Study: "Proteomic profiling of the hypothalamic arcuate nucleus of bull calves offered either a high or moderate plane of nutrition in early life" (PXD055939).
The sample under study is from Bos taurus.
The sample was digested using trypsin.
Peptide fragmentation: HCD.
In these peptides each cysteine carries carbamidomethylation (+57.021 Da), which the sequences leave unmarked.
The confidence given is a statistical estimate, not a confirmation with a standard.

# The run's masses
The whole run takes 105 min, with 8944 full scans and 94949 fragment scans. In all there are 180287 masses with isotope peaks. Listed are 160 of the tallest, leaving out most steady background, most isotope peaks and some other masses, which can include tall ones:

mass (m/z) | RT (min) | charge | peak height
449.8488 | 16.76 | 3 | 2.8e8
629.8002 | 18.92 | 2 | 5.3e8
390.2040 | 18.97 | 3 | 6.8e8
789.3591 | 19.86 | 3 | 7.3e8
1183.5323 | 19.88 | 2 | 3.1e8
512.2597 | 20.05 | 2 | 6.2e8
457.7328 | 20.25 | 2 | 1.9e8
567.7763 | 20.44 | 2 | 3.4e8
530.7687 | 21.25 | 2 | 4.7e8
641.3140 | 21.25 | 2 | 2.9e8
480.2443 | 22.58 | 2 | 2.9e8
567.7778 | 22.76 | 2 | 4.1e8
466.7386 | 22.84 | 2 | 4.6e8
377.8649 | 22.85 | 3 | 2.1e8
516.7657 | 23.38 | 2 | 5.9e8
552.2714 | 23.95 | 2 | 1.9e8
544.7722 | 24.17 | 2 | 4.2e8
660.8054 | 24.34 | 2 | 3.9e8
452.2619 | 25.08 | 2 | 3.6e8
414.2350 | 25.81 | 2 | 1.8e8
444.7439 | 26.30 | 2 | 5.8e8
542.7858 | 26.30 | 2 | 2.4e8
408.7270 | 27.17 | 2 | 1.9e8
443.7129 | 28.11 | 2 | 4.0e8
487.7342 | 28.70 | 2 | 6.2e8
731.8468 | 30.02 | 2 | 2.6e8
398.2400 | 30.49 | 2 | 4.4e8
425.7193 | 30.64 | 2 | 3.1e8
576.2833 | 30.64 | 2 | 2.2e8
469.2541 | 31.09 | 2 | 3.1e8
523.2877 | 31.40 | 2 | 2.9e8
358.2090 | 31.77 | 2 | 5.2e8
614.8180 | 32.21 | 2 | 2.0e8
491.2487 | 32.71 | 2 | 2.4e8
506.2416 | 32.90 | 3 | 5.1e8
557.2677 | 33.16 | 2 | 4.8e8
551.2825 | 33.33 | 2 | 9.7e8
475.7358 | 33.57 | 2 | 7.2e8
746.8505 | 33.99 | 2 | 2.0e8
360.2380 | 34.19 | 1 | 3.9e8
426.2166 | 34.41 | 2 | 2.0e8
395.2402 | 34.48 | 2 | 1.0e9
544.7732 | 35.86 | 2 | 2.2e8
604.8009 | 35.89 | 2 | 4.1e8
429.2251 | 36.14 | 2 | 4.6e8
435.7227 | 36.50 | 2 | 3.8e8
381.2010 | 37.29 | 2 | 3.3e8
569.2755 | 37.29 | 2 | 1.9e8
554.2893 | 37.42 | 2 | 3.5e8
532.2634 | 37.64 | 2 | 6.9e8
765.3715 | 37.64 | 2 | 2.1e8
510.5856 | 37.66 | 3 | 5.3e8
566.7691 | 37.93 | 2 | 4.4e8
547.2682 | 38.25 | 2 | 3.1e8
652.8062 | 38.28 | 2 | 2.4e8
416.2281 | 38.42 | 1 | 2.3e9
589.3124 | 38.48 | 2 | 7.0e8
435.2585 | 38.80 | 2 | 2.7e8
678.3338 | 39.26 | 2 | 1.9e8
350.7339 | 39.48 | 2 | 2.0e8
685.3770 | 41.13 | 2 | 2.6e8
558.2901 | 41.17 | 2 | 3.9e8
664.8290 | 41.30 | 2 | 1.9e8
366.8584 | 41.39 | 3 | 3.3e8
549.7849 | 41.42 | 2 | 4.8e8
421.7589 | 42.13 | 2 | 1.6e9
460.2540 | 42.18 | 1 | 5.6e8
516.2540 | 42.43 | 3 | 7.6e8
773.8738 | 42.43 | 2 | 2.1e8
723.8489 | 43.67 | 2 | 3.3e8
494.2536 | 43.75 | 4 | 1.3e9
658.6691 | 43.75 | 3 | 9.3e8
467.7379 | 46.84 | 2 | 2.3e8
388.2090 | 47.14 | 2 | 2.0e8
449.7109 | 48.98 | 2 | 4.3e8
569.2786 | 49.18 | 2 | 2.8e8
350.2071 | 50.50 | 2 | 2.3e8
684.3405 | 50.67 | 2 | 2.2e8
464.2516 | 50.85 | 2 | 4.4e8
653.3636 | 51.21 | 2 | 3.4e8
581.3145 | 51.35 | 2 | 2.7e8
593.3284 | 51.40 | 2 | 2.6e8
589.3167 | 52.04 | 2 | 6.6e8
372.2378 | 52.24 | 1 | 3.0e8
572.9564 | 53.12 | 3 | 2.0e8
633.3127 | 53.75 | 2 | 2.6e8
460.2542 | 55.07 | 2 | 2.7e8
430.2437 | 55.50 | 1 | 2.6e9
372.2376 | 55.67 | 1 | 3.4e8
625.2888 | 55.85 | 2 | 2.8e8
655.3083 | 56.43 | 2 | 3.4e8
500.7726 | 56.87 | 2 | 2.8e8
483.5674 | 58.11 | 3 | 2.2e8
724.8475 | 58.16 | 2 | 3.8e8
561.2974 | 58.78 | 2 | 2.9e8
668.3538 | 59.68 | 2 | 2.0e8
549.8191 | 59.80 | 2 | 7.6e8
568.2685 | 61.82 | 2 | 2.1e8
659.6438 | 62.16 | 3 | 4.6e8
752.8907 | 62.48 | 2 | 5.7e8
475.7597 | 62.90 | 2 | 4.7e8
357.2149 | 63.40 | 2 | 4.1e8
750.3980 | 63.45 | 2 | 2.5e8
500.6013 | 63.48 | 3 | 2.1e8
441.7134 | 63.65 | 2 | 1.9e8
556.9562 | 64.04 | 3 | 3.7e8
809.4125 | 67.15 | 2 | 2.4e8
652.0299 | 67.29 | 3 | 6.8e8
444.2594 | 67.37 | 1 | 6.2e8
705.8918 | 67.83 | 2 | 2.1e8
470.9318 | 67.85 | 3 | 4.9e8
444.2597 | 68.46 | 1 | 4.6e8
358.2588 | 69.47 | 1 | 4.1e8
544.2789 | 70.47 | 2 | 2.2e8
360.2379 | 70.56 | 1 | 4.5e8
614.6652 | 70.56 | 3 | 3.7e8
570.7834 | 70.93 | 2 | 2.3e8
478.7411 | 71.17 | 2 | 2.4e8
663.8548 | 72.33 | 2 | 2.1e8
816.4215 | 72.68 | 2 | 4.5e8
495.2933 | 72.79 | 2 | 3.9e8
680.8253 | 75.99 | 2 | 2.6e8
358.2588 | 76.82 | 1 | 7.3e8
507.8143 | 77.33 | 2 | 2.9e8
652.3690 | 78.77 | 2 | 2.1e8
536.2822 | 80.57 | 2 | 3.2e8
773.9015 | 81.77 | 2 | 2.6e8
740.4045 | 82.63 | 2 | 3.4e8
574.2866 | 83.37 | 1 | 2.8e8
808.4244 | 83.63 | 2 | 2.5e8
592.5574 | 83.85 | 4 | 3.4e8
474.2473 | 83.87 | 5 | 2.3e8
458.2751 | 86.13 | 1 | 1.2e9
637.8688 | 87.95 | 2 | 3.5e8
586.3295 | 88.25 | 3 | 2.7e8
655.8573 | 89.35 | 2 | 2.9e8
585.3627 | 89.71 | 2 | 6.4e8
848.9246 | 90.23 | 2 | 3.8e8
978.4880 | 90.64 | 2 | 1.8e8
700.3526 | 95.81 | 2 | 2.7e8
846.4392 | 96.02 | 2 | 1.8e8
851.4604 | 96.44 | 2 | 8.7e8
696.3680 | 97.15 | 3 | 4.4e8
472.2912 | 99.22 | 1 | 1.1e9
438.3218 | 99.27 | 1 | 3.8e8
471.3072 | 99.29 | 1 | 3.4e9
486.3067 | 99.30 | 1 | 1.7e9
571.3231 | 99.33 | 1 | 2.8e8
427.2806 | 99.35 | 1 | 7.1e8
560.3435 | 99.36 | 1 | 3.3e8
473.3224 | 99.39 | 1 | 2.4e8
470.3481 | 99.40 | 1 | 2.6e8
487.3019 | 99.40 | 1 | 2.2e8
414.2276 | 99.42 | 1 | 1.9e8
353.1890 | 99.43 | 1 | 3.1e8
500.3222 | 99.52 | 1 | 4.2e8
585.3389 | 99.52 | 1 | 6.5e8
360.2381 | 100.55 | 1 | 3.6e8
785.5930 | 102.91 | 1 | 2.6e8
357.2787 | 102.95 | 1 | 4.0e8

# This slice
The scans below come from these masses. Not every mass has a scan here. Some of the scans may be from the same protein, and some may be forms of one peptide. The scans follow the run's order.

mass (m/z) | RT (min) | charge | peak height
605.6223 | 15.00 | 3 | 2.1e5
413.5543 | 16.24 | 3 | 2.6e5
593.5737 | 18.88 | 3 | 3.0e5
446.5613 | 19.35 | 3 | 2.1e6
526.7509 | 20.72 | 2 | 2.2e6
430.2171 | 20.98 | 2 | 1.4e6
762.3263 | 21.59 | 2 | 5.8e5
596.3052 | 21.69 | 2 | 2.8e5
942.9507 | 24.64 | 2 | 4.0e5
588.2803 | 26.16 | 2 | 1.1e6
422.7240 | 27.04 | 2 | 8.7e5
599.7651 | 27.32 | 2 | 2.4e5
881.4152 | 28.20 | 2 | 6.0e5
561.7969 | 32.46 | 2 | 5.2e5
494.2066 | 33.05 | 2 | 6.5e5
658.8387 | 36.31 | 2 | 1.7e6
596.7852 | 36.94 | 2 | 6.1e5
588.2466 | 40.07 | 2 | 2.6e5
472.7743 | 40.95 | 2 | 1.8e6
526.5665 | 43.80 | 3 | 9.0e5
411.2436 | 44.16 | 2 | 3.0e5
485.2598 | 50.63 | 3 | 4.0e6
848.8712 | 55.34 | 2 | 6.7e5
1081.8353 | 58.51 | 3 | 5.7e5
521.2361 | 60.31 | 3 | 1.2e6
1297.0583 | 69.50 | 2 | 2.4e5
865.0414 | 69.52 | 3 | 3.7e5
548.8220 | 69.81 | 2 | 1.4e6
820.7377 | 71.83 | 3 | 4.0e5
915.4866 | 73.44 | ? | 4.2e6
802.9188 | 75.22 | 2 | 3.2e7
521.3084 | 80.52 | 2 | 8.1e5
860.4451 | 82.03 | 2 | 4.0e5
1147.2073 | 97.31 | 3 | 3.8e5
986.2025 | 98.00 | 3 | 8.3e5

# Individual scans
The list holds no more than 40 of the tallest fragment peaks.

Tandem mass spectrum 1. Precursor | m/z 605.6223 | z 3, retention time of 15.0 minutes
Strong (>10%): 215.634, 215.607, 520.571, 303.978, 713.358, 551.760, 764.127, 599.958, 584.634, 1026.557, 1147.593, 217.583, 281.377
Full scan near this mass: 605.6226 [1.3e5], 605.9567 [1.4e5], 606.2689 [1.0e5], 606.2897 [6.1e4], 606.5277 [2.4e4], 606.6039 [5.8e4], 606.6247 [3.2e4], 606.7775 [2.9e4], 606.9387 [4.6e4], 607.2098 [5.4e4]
Fragment ions: {"y10++": 551.760, "b6+": 713.358, "parent-NH3+++": 599.958}
Best candidate: RKPDSEPAENTDEAQK (confidence 60%)
Protein: ADP-ribosylation factor GTPase-activating protein 3 (ARFGAP3, Q17R07), if the peptide is right

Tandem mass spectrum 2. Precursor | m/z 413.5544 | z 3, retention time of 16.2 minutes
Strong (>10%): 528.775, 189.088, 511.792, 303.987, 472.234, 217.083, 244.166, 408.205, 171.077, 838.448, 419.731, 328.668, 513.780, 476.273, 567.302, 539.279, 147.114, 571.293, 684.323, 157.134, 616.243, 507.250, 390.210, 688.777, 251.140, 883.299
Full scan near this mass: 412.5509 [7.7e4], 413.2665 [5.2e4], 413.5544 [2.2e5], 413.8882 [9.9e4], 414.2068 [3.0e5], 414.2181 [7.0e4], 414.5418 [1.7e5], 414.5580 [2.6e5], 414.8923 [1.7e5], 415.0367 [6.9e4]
Fragment ions: {"y1+": 147.114, "y2+": 244.166, "y7+": 838.448, "y7++": 419.731, "y8++": 476.273, "y9++": 511.792, "b2+": 217.083, "a2+": 189.088}
Best candidate: SEAITAHREPK (confidence 99%)
Protein: C-Jun-amino-terminal kinase-interacting protein 3 (MAPK8IP3, M5FKI5)

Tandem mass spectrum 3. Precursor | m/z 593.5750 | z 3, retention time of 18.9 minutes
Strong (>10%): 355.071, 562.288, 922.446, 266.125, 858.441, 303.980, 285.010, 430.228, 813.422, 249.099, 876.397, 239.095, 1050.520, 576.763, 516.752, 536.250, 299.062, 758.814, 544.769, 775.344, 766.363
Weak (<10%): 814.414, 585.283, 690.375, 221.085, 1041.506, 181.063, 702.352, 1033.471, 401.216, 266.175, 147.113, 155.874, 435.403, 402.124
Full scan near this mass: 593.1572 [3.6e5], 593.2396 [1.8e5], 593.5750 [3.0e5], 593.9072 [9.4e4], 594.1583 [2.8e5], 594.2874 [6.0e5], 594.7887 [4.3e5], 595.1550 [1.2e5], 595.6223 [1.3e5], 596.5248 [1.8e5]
Fragment ions: {"y1+": 147.113, "y4+": 430.228, "y7+": 775.344, "y8+": 876.397, "y13++": 758.814, "b6++": 402.124}
Best candidate: NM[Oxidation]CDEHVTSEEPGEK at M+1 (confidence 85%)
Protein: Chloride channel protein (CLCN6, E1BK15)

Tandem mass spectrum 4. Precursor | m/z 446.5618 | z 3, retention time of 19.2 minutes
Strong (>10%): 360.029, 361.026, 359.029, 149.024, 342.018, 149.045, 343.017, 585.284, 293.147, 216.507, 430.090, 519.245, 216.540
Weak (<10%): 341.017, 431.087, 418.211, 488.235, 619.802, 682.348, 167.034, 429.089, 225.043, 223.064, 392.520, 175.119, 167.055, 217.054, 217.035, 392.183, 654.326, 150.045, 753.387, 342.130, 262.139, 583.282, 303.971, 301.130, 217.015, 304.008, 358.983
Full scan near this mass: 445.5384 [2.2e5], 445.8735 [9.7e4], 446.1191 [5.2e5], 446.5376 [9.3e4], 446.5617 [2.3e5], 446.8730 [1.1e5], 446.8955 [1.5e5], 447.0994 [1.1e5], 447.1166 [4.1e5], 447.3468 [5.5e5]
Fragment ions: {"y2+": 262.139, "y4+": 488.235, "y5+": 585.284, "y5++": 293.147, "y11++": 619.802, "b6+": 682.348, "b7+": 753.387}
Best candidate: VAREPEAPPEDK (confidence 90%)
Protein: Phosphatidate cytidylyltransferase 2 (CDS2, A0JNC1)

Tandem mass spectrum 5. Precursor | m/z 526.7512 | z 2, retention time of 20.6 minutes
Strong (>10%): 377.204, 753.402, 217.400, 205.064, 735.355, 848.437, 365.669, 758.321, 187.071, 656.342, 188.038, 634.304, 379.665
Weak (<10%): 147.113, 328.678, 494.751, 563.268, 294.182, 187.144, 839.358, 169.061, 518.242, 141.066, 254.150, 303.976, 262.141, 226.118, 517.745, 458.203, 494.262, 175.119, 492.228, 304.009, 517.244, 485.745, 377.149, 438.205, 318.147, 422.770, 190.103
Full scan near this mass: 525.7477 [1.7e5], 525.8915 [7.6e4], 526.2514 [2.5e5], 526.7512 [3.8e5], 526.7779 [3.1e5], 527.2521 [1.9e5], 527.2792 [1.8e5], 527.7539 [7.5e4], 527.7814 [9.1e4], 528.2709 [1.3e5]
Fragment ions: {"y1+": 147.113, "y2+": 262.141, "y4+": 492.228, "y5+": 563.268, "y6+": 634.304, "y7+": 735.355, "y8+": 848.437, "b2+": 205.064, "b3+": 318.147, "b2-CH4SO+": 141.066, "b3-CH4SO+": 254.150, "parent-CH4SO++": 494.751, "parent-H2O++": 517.745, "parent-NH3++": 518.242}
Best candidate: GM[Oxidation]LTAATEDK (confidence 99%)
Protein: Phosphatidate cytidylyltransferase 2 (CDS2, A0JNC1)

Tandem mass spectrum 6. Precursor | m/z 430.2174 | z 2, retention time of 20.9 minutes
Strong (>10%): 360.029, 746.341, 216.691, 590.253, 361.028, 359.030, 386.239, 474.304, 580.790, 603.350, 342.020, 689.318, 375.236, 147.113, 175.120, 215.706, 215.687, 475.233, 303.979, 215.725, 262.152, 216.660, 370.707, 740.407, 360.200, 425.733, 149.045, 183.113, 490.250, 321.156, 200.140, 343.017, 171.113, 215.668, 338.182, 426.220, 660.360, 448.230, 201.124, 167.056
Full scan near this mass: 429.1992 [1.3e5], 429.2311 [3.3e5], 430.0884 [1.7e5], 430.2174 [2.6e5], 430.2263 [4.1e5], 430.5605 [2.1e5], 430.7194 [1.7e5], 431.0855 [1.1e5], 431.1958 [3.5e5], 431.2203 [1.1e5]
Fragment ions: {"y1+": 175.120, "y3+": 360.200, "y4+": 475.233, "y5+": 590.253, "y6+": 689.318, "y7+": 746.341, "b2+": 171.113}
Best candidate: LGVDDQGR (confidence 99%)
Protein: Tetratricopeptide repeat protein 4 (TTC4, Q5EA11)

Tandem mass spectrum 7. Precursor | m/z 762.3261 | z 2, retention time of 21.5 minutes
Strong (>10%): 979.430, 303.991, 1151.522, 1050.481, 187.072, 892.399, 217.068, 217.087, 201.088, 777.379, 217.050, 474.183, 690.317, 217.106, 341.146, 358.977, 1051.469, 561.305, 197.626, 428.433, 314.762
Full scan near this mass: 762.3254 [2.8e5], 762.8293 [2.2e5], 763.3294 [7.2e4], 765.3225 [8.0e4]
Fragment ions: {"y5+": 561.305, "y7+": 777.379, "y8+": 892.399, "y9+": 979.430, "y10+": 1050.481, "y11+": 1151.522, "b2+": 187.072, "b5+": 474.183, "y2-H2O+": 201.088}
Best candidate: ADGETASDSESRVEA (confidence 99%)
Protein: Phosphatidate cytidylyltransferase 2 (CDS2, A0JNC1)

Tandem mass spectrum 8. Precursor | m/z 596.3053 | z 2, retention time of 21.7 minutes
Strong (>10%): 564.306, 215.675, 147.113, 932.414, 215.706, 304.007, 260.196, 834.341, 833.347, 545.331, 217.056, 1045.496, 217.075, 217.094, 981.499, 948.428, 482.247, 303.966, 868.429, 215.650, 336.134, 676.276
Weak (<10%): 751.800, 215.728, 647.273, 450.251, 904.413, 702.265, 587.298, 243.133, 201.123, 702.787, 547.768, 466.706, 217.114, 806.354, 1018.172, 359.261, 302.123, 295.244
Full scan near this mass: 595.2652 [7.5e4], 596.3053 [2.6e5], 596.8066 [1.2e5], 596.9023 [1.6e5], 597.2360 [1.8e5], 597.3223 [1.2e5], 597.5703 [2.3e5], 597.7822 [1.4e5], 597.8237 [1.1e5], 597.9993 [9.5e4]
Fragment ions: no assignments
Best candidate: no reliable match

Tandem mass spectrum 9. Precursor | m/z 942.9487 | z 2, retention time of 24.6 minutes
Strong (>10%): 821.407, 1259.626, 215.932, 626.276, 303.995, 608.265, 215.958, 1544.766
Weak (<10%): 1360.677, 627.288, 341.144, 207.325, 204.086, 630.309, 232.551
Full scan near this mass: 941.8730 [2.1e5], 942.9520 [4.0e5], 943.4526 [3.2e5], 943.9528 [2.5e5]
Fragment ions: {"y14+": 1259.626, "y14++": 630.309, "y15+": 1360.677, "y17+": 1544.766, "y18++": 821.407, "b4+": 341.144, "b7+": 626.276, "b7-H2O+": 608.265}
Best candidate: AGDPPSTPGAASTSQAASSPK (confidence 60%)
Protein: Outer mitochondrial membrane lipid metabolism regulator OPA3 (OPA3, A0A3Q1NN25), if the peptide is right

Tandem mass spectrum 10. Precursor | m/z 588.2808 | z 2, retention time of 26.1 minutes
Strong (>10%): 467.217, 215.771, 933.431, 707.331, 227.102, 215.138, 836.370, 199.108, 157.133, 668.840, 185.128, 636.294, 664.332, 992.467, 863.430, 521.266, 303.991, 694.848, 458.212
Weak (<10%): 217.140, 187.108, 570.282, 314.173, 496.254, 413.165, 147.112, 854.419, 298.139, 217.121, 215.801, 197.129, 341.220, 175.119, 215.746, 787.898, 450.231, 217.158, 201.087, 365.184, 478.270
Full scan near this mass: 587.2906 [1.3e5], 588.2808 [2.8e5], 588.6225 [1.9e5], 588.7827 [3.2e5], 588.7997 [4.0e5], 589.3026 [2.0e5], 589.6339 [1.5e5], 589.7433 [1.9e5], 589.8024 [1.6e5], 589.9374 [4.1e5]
Fragment ions: {"y1+": 175.119, "y4+": 450.231, "y5+": 521.266, "y6+": 636.294, "y7+": 707.331, "y8+": 836.370, "y9+": 933.431, "y9++": 467.217, "y9-H2O++": 458.212, "a2+": 215.138, "PE-CO internal": 199.108, "EA internal": 201.087, "PE internal": 227.102, "PEA internal": 298.139, "PEAD internal": 413.165}
Best candidate: ELPEADATSSR (confidence 99%)
Protein: C-Jun-amino-terminal kinase-interacting protein 3 (MAPK8IP3, M5FKI5)
Likely interfering peptide: LAEAQGEIAM[Oxidation]K, 2+, precursor 588.80. Ions: y1+ 147.112, b2+ 185.128, b3+ 314.173, y3+ 365.184, y4+ 478.270, y6+ 664.332, y8+ 863.430, y9+ 992.467

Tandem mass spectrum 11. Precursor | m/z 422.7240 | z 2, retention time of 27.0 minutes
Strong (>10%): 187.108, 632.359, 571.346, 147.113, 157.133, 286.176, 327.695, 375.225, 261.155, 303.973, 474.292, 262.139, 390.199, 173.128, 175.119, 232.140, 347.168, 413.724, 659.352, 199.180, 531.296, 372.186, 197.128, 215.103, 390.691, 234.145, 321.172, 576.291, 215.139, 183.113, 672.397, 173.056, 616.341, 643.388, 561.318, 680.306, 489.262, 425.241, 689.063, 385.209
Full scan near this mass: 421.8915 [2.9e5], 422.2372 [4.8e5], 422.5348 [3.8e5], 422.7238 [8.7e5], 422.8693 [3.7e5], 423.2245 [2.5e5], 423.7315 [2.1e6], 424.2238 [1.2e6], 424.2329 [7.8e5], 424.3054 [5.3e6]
Fragment ions: {"y1+": 147.113, "y2+": 262.139, "y3+": 375.225, "y4+": 474.292, "y5+": 571.346, "y5++": 286.176, "y6+": 672.397, "b2+": 173.056, "y6-H2O++": 327.695, "y7-H2O++": 385.209, "PVLD internal": 425.241}
Best candidate: GDTPVLDK (confidence 99%)
Protein: C-Jun-amino-terminal kinase-interacting protein 3 (MAPK8IP3, M5FKI5)

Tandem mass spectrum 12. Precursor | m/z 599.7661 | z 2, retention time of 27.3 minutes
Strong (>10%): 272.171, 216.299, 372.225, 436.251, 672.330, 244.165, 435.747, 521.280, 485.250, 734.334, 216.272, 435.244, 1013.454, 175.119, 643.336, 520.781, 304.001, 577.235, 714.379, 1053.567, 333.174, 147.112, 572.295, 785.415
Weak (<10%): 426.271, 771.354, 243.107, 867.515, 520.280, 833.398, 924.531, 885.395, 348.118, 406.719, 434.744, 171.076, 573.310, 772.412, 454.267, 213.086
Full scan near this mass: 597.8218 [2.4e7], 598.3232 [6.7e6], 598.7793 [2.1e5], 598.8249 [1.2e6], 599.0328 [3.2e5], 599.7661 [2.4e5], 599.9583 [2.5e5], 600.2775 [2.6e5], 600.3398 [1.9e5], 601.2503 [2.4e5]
Fragment ions: no assignments
Best candidate: none found

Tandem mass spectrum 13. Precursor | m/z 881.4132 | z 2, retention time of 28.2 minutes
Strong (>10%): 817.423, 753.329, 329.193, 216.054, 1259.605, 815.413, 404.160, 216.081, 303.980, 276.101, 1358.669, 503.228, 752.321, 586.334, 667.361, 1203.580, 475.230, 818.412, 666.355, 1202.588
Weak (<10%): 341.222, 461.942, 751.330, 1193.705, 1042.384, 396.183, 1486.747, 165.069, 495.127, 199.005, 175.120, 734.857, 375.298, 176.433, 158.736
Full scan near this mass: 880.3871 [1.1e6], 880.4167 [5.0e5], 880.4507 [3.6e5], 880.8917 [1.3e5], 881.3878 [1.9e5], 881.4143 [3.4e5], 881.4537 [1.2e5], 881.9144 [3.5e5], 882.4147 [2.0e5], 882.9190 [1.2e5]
Fragment ions: {"y1+": 175.120, "y3+": 329.193, "y6+": 586.334, "y12+": 1202.588, "y13+": 1259.605, "y14+": 1358.669, "y15+": 1486.747, "b2+": 276.101, "b3+": 404.160, "b4+": 503.228, "y15-H2O++": 734.857}
Best candidate: M[Oxidation]QQVGGNSQTEGSLPGR (confidence 90%)
Protein: C-Jun-amino-terminal kinase-interacting protein 3 (MAPK8IP3, M5FKI5)

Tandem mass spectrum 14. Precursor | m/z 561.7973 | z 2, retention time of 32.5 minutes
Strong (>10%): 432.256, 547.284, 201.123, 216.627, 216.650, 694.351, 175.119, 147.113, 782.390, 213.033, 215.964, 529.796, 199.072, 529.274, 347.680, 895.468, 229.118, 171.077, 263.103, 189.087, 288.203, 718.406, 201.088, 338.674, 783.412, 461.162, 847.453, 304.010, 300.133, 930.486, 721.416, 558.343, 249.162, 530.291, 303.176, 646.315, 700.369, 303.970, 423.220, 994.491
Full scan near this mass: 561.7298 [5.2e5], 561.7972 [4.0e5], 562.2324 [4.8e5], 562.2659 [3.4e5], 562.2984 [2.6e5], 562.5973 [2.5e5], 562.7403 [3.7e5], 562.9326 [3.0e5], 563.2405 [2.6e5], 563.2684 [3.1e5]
Fragment ions: {"y1+": 147.113, "y3+": 423.220, "y6+": 718.406, "y8+": 994.491, "b6+": 700.369, "b7+": 847.453, "y8-CH4SO+": 930.486, "parent-CH4SO++": 529.796}
Best candidate: KM[Oxidation]EPVVFEK (confidence 90%)
Protein: Stromal membrane-associated protein 2 (SMAP2, Q5EA00)

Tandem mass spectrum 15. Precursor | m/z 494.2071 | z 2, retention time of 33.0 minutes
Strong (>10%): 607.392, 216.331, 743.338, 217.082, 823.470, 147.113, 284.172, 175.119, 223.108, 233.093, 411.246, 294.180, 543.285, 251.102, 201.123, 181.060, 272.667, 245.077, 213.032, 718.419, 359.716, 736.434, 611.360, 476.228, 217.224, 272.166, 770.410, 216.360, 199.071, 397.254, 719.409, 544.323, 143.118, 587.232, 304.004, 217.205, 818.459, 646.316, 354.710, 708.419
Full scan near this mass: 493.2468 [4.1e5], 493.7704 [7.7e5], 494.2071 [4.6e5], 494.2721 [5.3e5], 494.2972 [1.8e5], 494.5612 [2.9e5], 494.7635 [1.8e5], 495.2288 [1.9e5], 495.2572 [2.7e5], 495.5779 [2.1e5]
Fragment ions: {"y1+": 147.113, "y2+": 294.180, "y6+": 743.338, "b2+": 245.077, "a2+": 217.082}
Best candidate: DEGNDYFK (confidence 90%)
Protein: Tetratricopeptide repeat protein 4 (TTC4, Q5EA11)
Likely interfering peptide: YSEPLLHK, 2+, precursor 493.77. Ions: b2+ 251.102, y2+ 284.172, y3+ 397.254, y5+ 607.392, y6+ 736.434, y7+ 823.470

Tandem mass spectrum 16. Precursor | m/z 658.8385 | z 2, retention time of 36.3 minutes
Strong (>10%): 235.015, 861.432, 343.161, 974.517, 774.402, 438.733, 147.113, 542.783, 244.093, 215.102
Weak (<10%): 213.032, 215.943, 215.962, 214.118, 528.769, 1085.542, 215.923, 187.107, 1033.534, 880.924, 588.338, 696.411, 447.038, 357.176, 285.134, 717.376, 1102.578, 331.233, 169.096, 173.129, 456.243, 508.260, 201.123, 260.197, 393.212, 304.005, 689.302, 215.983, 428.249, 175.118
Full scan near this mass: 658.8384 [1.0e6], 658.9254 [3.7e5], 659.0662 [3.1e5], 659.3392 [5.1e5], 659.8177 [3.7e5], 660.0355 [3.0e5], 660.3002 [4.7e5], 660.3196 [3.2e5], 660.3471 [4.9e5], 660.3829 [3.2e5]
Fragment ions: {"y1+": 147.113, "y2+": 260.197, "y3+": 331.233, "y5+": 588.338, "y6+": 717.376, "y7+": 774.402, "y8+": 861.432, "y9+": 974.517, "y10+": 1102.578, "b2+": 215.102, "b3+": 343.161, "b4+": 456.243, "y10-NH3+": 1085.542, "y10-H2O++": 542.783, "a2+": 187.107, "a4+": 428.249, "LS-CO internal": 173.129, "LS internal": 201.123, "DQ internal": 244.093, "DQL internal": 357.176}
Best candidate: VDQLSGEQEALK (confidence 99%)
Protein: C-Jun-amino-terminal kinase-interacting protein 3 (MAPK8IP3, M5FKI5)

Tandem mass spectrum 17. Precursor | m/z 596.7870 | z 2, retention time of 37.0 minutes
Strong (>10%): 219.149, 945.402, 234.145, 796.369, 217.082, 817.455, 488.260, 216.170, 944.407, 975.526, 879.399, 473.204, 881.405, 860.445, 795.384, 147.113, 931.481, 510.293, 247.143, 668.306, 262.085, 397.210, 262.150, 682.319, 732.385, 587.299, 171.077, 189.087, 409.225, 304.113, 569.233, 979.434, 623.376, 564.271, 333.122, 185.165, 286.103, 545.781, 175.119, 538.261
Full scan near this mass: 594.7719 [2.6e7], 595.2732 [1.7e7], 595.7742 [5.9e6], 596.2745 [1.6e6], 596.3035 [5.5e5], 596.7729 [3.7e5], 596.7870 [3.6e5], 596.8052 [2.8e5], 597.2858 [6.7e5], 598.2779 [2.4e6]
Fragment ions: {"y1+": 175.119, "y2+": 262.150, "y6+": 732.385, "y7+": 860.445, "y8+": 931.481, "b2+": 262.085, "b3+": 333.122}
Best candidate: M[Oxidation]NAQEDLLSR (confidence 90%)
Protein: ADP-ribosylation factor GTPase-activating protein 3 (ARFGAP3, Q17R07)

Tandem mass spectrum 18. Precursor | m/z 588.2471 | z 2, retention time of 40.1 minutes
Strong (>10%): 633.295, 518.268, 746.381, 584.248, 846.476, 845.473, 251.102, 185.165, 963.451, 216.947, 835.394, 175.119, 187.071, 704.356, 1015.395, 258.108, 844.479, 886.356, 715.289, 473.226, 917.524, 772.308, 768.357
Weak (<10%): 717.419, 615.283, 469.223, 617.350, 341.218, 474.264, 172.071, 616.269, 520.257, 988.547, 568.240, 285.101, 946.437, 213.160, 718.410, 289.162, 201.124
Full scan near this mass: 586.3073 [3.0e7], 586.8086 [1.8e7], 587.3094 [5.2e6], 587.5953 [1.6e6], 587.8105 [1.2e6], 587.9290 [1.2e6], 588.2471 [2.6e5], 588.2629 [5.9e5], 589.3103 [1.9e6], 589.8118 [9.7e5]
Fragment ions: {"y1+": 175.119, "y4+": 568.240, "y6+": 768.357, "b7+": 886.356, "a2+": 251.102}
Best candidate: DYESLDYDR (confidence 90%)
Protein: Chloride channel protein (CLCN6, E1BK15)
Likely interfering peptide: IVQMTEAEVR, 2+, precursor 588.31. Ions: b2+ 213.160, b3+ 341.218, y4+ 474.264, y6+ 704.356, y7+ 835.394, y8+ 963.451

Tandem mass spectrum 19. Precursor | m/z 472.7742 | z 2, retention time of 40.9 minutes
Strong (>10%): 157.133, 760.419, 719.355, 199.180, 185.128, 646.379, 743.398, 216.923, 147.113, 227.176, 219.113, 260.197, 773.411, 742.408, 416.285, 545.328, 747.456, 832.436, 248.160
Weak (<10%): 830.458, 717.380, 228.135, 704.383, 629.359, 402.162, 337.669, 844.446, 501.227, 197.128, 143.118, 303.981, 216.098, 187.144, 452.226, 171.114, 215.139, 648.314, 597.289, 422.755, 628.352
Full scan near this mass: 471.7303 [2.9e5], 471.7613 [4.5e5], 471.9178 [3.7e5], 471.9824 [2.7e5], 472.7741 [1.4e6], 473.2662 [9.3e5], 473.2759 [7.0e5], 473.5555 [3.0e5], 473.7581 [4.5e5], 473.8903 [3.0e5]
Fragment ions: {"y1+": 147.113, "y2+": 260.197, "y4+": 416.285, "y5+": 545.328, "y6+": 646.379, "y7+": 760.419, "b2+": 185.128, "y6-NH3+": 629.359, "y7-H2O+": 742.408, "y7-NH3+": 743.398, "a2+": 157.133, "NT internal": 216.098, "LN internal": 228.135, "NTEG internal": 402.162}
Best candidate: ALNTEGVLK (confidence 99%)
Protein: Coagulation factor XIII A chain (F13A1, F1MW44)

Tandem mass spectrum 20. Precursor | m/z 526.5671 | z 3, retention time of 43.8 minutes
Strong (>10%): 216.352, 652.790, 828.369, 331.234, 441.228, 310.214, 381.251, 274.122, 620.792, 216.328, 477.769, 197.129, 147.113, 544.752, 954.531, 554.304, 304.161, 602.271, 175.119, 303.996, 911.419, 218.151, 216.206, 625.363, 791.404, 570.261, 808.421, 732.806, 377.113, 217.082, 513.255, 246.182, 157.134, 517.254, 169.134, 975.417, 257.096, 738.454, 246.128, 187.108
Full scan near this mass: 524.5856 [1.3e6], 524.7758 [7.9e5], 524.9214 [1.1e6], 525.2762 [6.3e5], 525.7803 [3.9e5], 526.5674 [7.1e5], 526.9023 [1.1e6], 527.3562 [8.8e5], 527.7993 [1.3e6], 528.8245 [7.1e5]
Fragment ions: {"y1+": 175.119, "y2+": 304.161, "y4+": 554.304, "y6+": 828.369, "y7+": 975.417, "y8++": 544.752, "y9++": 602.271, "y10++": 652.790, "y11++": 732.806, "b2+": 274.122, "y7-CH4SO+": 911.419, "y10-CH4SO++": 620.792, "a2+": 246.128, "CTD internal": 377.113}
Best candidate: LCTDLM[Oxidation]NCLHER (confidence 99%)
Protein: Protein kinase C and casein kinase substrate in neurons 2 (PACSIN2, Q1RMR9)
Likely interfering peptide: VSELHLEVK, 2+, precursor 527.30. Ions: y1+ 147.113, b2+ 187.108, y2+ 246.182, y5+ 625.363, y6+ 738.454, b7+ 808.421, y8+ 954.531

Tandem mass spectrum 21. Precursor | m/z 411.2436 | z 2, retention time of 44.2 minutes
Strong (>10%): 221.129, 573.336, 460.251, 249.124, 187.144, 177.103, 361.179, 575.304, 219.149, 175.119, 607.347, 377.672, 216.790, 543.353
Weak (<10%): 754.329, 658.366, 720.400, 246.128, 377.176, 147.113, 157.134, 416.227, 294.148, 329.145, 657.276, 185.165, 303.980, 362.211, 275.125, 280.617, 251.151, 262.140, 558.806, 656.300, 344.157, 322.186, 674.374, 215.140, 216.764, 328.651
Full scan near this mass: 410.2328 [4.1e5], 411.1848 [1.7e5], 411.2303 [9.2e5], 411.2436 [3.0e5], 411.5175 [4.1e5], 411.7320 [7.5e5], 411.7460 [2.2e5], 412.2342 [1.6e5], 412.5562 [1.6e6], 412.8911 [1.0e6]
Fragment ions: {"y1+": 147.113, "y2+": 294.148, "y5+": 607.347, "b2+": 215.140, "y5-CH4SO+": 543.353, "a2+": 187.144}
Best candidate: TISLIM[Oxidation]K (confidence 30%)
Protein: Sulfide:quinone oxidoreductase, mitochondrial (SQOR, F1MKF8), if the peptide is right
Likely interfering peptide: TFLVGER, 2+, precursor 411.23. Ions: y1+ 175.119, b2+ 249.124, b3+ 362.211, y4+ 460.251, y5+ 573.336, y6+ 720.400

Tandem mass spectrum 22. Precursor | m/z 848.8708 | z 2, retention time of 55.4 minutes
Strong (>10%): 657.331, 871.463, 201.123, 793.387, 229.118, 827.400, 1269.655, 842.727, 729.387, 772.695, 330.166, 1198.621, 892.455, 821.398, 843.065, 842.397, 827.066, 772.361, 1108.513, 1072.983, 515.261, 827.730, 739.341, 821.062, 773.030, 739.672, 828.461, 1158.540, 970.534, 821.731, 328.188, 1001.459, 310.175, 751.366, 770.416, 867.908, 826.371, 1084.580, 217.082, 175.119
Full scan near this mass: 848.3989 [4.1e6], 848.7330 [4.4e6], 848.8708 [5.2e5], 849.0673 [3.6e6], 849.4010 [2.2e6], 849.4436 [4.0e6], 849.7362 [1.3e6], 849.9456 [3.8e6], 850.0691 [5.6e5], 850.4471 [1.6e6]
Fragment ions: {"y2+": 310.175}
Best candidate: YSINSATFDDSGEYK (confidence 60%)
Protein: High affinity immunoglobulin gamma Fc receptor I (FCGR1A, A0A3Q1M9S1), if the peptide is right
Likely interfering peptide: SELVANNVTLPAGEQR, 2+, precursor 849.44. Ions: y1+ 175.119, b2+ 217.082, b3+ 330.166, y6+ 657.331, y7+ 770.416, y8+ 871.463, y9+ 970.534, y10+ 1084.580, y11+ 1198.621, y12+ 1269.655

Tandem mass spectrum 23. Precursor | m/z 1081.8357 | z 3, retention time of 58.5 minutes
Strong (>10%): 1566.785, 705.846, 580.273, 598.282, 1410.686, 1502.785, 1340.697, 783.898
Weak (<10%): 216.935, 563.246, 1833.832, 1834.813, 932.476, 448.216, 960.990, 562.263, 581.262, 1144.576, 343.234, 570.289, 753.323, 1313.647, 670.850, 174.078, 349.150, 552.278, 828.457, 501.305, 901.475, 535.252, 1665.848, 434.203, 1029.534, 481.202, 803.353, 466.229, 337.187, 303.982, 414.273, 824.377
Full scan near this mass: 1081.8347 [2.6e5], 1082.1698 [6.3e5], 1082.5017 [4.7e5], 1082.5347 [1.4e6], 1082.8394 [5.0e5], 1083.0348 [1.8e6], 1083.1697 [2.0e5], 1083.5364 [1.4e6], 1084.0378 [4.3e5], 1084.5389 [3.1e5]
Fragment ions: {"y7+": 828.457, "y12+": 1313.647, "y13+": 1410.686, "y13++": 705.846, "b15++": 753.323, "b18+": 1833.832}
Best candidate: ADGETASDSESRVEAVTQPPSADDTPEVLNR (confidence 60%)
Protein: Phosphatidate cytidylyltransferase 2 (CDS2, A0JNC1), if the peptide is right
Likely interfering peptide: DQGPTVPEPVDQGPM[Oxidation]VSAPVK, 2+, precursor 1082.53. Ions: y3+ 343.234, y4+ 414.273, y5+ 501.305, b6+ 598.282, b8+ 824.377, y9+ 901.475, y10+ 1029.534, y15+ 1566.785, y16+ 1665.848

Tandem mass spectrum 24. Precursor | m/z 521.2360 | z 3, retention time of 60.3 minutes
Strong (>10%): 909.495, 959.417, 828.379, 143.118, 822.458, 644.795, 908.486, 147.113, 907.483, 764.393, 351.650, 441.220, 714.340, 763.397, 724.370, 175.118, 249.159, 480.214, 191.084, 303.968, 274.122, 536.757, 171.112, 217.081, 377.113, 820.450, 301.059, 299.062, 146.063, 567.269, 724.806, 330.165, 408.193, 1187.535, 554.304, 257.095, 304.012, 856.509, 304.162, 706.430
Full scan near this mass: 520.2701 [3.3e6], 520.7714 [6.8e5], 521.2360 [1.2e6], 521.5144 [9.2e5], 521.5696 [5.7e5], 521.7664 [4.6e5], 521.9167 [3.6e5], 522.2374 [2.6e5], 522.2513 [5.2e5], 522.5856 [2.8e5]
Against scan 20, the neutral mass is about 15.99 Da lighter. Recurring here: that scan's b2+, y1+, y2+, y4+ and y6+. Moved by the same mass, divided by the ion's charge: scan 20's y7+ to 959.417, y8++ to 536.757, y10++ to 644.795, y11++ to 724.806.
Fragment ions: {"y1+": 175.118, "y2+": 304.162, "y3+": 441.220, "y4+": 554.304, "y5+": 714.340, "y6+": 828.379, "y7+": 959.417, "y7++": 480.214, "y8++": 536.757, "y9+": 1187.535, "y10++": 644.795, "y11++": 724.806, "b2+": 274.122, "TDL internal": 330.165, "CTD internal": 377.113}
Best candidate: LCTDLMNCLHER (confidence 99%)
Protein: Protein kinase C and casein kinase substrate in neurons 2 (PACSIN2, Q1RMR9)

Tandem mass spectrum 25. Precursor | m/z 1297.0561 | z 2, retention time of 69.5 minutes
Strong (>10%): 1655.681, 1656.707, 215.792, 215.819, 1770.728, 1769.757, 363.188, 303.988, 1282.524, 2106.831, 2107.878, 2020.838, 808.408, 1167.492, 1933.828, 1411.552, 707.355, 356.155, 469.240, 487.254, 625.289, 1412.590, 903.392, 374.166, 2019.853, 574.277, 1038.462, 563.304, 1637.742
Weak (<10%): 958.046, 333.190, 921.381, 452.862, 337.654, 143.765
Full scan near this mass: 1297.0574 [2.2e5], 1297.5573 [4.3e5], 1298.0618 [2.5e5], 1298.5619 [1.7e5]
Fragment ions: {"y3+": 363.188, "y5+": 563.304, "y7+": 707.355, "y8+": 808.408, "y10+": 1038.462, "y11+": 1167.492, "y12+": 1282.524, "y13+": 1411.552, "y15+": 1655.681, "y16+": 1769.757, "y18+": 2019.853, "y19+": 2106.831, "b4+": 374.166, "b5+": 487.254, "b6+": 574.277, "b4-H2O+": 356.155, "b5-H2O+": 469.240, "b9-NH3+": 921.381}
Best candidate: SAQSLSSYNPFEDEDDTGSTVSEK (confidence 99%)
Protein: Protein kinase C and casein kinase substrate in neurons 2 (PACSIN2, Q1RMR9)

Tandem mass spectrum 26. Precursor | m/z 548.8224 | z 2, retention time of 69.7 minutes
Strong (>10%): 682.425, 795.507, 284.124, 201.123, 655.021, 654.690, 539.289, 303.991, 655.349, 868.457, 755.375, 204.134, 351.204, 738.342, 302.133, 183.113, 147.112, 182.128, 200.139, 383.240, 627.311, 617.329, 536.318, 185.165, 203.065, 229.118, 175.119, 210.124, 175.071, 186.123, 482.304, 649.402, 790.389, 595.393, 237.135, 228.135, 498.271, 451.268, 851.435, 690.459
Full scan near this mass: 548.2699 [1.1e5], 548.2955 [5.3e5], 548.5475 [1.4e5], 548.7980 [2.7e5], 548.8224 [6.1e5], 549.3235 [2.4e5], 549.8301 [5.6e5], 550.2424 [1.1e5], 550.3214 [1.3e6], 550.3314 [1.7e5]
Fragment ions: {"y1+": 147.112, "y3+": 383.240, "y4+": 482.304, "y5+": 595.393, "y6+": 682.425, "y7+": 795.507, "b2+": 203.065, "b3+": 302.133, "b3-H2O+": 284.124, "a2+": 175.071}
Best candidate: DSVLSLVHVK (confidence 99%)
Protein: C-Jun-amino-terminal kinase-interacting protein 3 (MAPK8IP3, M5FKI5)

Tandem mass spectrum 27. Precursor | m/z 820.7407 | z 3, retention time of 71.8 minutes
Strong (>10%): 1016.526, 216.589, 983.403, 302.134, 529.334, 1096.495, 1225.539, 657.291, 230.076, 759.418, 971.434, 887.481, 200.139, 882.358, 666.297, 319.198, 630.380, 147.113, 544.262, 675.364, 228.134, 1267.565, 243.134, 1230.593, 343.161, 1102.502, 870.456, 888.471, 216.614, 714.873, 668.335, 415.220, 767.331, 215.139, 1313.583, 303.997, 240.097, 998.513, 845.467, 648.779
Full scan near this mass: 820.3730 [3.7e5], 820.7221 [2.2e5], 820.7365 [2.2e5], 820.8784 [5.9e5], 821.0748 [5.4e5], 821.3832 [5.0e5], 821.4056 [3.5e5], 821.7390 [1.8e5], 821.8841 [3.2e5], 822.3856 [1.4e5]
Fragment ions: {"y1+": 147.113, "y3+": 319.198, "y5+": 529.334, "y6+": 630.380, "y7+": 759.418, "y8+": 887.481, "y9+": 1016.526, "b7+": 668.335, "b10+": 971.434, "b13++": 666.297, "y2-H2O+": 200.139, "y8-NH3+": 870.456, "y9-H2O+": 998.513, "b13-H2O+": 1313.583, "b13-H2O++": 657.291, "parent++": 1230.593, "TI internal": 215.139, "IE internal": 243.134}
Best candidate: SGISHSVTSDMQTIEQETPITAK (confidence 90%)
Protein: ADP-ribosylation factor GTPase-activating protein 3 (ARFGAP3, Q17R07)

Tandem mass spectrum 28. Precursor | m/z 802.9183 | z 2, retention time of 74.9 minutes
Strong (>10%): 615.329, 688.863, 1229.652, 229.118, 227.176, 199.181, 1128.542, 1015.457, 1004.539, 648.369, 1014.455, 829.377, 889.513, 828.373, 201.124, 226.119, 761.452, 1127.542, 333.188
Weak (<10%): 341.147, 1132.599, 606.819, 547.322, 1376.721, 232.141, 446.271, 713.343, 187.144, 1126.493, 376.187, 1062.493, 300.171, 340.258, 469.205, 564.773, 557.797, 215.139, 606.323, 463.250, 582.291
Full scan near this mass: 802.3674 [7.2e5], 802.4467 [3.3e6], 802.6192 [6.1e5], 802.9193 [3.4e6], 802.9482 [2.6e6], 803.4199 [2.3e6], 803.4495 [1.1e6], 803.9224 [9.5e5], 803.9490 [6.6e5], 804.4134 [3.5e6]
Fragment ions: {"y2+": 232.141, "y3+": 333.188, "y4+": 446.271, "y5+": 547.322, "y6+": 648.369, "y7+": 761.452, "y8+": 889.513, "y9+": 1004.539, "y10+": 1132.599, "y11+": 1229.652, "y11++": 615.329, "y12+": 1376.721, "y12++": 688.863, "b2+": 229.118, "b3+": 376.187, "y10-H2O++": 557.797, "y11-H2O++": 606.323, "y11-NH3++": 606.819, "a2+": 201.124, "LT-CO internal": 187.144, "LT internal": 215.139, "PQ internal": 226.119, "PQD internal": 341.147, "PQDQ internal": 469.205, "PQDQL internal": 582.291}
Best candidate: VEFPQDQLTTLTGR (confidence 99%)
Protein: Malate dehydrogenase, mitochondrial (MDH2, Q32LG3)

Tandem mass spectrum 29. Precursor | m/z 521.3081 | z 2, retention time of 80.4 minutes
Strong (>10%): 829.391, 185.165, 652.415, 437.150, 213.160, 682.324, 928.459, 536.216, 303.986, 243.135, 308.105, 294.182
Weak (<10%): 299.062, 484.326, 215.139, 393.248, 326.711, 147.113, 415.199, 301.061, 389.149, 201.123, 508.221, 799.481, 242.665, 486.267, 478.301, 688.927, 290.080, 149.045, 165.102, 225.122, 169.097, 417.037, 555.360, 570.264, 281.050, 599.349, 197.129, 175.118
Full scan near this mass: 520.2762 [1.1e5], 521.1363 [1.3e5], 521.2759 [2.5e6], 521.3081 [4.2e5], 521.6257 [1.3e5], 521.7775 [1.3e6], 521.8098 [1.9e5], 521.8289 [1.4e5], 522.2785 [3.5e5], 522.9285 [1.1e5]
Fragment ions: {"y1+": 175.118, "y4+": 484.326, "y4++": 242.665, "y5+": 555.360, "y6+": 652.415, "y6++": 326.711, "y7+": 799.481, "b2+": 243.135, "b2-H2O+": 225.122, "a2+": 215.139}
Best candidate: ELFPAPVLR (confidence 99%)
Protein: High affinity immunoglobulin gamma Fc receptor I (FCGR1A, A0A3Q1M9S1)
Likely interfering peptide: LVFCEVFK, 2+, precursor 521.28. Ions: y1+ 147.113, b2+ 213.160, y2+ 294.182, y3+ 393.248, y5+ 682.324, y6+ 829.391, y7+ 928.459

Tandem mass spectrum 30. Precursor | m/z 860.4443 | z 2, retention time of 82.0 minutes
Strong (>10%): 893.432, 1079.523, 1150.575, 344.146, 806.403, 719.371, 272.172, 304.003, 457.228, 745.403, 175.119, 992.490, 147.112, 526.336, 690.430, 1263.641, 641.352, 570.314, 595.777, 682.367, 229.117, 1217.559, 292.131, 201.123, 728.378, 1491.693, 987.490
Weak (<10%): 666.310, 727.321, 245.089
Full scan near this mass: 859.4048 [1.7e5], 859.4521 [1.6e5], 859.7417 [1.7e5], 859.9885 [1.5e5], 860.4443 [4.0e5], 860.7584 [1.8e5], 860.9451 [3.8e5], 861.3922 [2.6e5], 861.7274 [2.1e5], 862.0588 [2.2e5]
Fragment ions: {"y1+": 175.119, "y7+": 719.371, "y8+": 806.403, "y9+": 893.432, "y10+": 992.490, "y11+": 1079.523, "y12+": 1150.575, "y13+": 1263.641, "b2+": 229.117, "b3+": 344.146, "b4+": 457.228, "b5+": 570.314, "b6+": 641.352, "b7+": 728.378, "a2+": 201.123}
Best candidate: DLDLLASVSSPSSSVSR (confidence 99%)
Protein: Stromal membrane-associated protein 2 (SMAP2, Q5EA00)

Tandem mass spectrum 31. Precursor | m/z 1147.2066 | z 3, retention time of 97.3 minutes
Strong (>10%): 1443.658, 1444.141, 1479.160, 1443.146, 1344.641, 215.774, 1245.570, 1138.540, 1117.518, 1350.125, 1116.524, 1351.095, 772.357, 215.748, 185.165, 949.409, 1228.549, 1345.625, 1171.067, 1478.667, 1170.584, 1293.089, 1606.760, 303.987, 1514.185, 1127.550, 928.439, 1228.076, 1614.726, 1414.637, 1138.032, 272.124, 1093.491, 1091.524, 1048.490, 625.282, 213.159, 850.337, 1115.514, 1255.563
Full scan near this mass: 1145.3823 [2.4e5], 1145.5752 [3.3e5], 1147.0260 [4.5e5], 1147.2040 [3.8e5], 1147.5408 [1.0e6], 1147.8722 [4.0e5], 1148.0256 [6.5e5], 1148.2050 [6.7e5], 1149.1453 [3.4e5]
Fragment ions: {"y11+": 1117.518, "y21++": 1091.524, "y23++": 1170.584, "y24++": 1228.076, "y26++": 1350.125, "y27++": 1414.637, "y28++": 1443.146, "y29++": 1478.667, "y30++": 1514.185, "b2+": 213.159, "y5-NH3++": 272.124, "a2+": 185.165, "y28++ isotope": 1443.658, "y29++ isotope": 1479.160}
Best candidate: LVAEAAGEDEDSASEGLSELVLHGLGSENPCGAR (confidence 90%)
Protein: a variant or close relative of Tetratricopeptide repeat protein 4 (TTC4, Q5EA11)

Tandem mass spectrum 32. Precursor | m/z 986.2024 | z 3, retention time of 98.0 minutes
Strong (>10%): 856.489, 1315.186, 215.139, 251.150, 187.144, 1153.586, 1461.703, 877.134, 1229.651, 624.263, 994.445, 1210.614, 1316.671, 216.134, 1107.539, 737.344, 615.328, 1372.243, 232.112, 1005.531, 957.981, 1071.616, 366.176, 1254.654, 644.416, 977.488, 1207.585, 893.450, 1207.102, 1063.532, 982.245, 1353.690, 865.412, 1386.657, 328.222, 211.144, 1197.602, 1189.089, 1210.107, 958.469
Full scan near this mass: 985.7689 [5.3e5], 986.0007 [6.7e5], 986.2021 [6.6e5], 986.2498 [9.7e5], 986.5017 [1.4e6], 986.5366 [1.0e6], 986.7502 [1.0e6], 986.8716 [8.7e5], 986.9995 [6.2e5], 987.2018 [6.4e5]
Fragment ions: {"y11+": 1229.651, "y11++": 615.328, "y20++": 1153.586, "y21++": 1210.107, "y23++": 1315.186, "b2+": 215.139, "b3+": 328.222, "a2+": 187.144, "y21++ isotope": 1210.614}
Best candidate: TIIPLISQCTPKVEFPQDQLTTLTGR (confidence 60%)
Protein: Malate dehydrogenase, mitochondrial (MDH2, Q32LG3), if the peptide is right
Likely interfering peptide: LHDEEIQELQAQIQEQHVQIDMDVSKPDLTAALR, 4+, precursor 986.00. Ions: b2+ 251.150, b3+ 366.176, b5+ 624.263, b6+ 737.344, y8+ 856.489, b8+ 994.445, y10+ 1071.616, b9+ 1107.539

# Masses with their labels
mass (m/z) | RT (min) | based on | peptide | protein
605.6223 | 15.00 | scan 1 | RKPDSEPAENTDEAQK (uncertain) | ARFGAP3, if the peptide is right
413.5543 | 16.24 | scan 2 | SEAITAHREPK | MAPK8IP3
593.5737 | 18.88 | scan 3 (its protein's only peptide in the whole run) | NM[Oxidation]CDEHVTSEEPGEK at M+1 | CLCN6 (rests on one peptide)
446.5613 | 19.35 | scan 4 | VAREPEAPPEDK | CDS2
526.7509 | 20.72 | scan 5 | GM[Oxidation]LTAATEDK | CDS2
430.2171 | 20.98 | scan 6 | LGVDDQGR | TTC4
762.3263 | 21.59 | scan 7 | ADGETASDSESRVEA | CDS2
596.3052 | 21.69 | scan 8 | unassigned | -
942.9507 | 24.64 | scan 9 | AGDPPSTPGAASTSQAASSPK (uncertain) | OPA3, if the peptide is right
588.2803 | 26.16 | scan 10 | ELPEADATSSR | MAPK8IP3
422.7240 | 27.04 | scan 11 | GDTPVLDK | MAPK8IP3
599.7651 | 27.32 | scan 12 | unassigned | -
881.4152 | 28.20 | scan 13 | M[Oxidation]QQVGGNSQTEGSLPGR | MAPK8IP3
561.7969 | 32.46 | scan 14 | KM[Oxidation]EPVVFEK | SMAP2
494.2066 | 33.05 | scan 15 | DEGNDYFK | TTC4
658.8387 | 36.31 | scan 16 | VDQLSGEQEALK | MAPK8IP3
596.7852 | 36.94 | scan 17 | M[Oxidation]NAQEDLLSR | ARFGAP3
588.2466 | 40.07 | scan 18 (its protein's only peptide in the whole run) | DYESLDYDR | CLCN6 (rests on one peptide)
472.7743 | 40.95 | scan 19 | ALNTEGVLK | F13A1
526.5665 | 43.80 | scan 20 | LCTDLM[Oxidation]NCLHER | PACSIN2
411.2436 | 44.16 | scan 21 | TISLIM[Oxidation]K (only a guess) | SQOR, if the peptide is right
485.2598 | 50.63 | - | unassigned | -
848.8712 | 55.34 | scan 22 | YSINSATFDDSGEYK (uncertain) | FCGR1A, if the peptide is right
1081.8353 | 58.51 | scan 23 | ADGETASDSESRVEAVTQPPSADDTPEVLNR (uncertain) | CDS2, if the peptide is right
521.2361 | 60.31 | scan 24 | LCTDLMNCLHER | PACSIN2
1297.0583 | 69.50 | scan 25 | SAQSLSSYNPFEDEDDTGSTVSEK | PACSIN2
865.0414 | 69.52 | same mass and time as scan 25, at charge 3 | SAQSLSSYNPFEDEDDTGSTVSEK | PACSIN2
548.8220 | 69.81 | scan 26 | DSVLSLVHVK | MAPK8IP3
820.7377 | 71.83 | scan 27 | SGISHSVTSDMQTIEQETPITAK | ARFGAP3
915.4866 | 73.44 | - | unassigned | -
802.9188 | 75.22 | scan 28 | VEFPQDQLTTLTGR | MDH2
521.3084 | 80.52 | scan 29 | ELFPAPVLR | FCGR1A
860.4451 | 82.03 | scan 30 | DLDLLASVSSPSSSVSR | SMAP2
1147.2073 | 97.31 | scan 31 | LVAEAAGEDEDSASEGLSELVLHGLGSENPCGAR | a variant or close relative of TTC4
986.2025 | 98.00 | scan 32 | TIIPLISQCTPKVEFPQDQLTTLTGR (uncertain) | MDH2, if the peptide is right

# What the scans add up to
- Scans 2, 10, 11, 13, 16 and 26: 6 peptides of C-Jun-amino-terminal kinase-interacting protein 3 (MAPK8IP3, M5FKI5). These scans cover residues 184-200, 450-461, 490-500, 764-774, 868-875 and 1001-1010 of its 1337 residues.
- Scans 3 and 18: 2 peptides of Chloride channel protein (CLCN6, E1BK15). These scans cover residues 47-55 and 689-703 of its 870 residues.
- Scans 4, 5 and 7: 3 peptides of Phosphatidate cytidylyltransferase 2 (CDS2, A0JNC1). These scans cover residues 8-19, 27-41 and 436-445 of its 445 residues. Scan 23 may belong here too.
- Scans 6, 15 and 31: 3 peptides of Tetratricopeptide repeat protein 4 (TTC4, Q5EA11) or of its close relatives.
- Scans 14 and 30: 2 peptides of Stromal membrane-associated protein 2 (SMAP2, Q5EA00). These scans cover residues 152-160 and 210-226 of its 429 residues.
- Scans 17 and 27: 2 peptides of ADP-ribosylation factor GTPase-activating protein 3 (ARFGAP3, Q17R07). These scans cover residues 255-264 and 315-337 of its 517 residues. Scan 1 may belong here too.
- Scans 20, 24 and 25: 2 peptides of Protein kinase C and casein kinase substrate in neurons 2 (PACSIN2, Q1RMR9). These scans cover residues 37-48 and 354-377 of its 486 residues.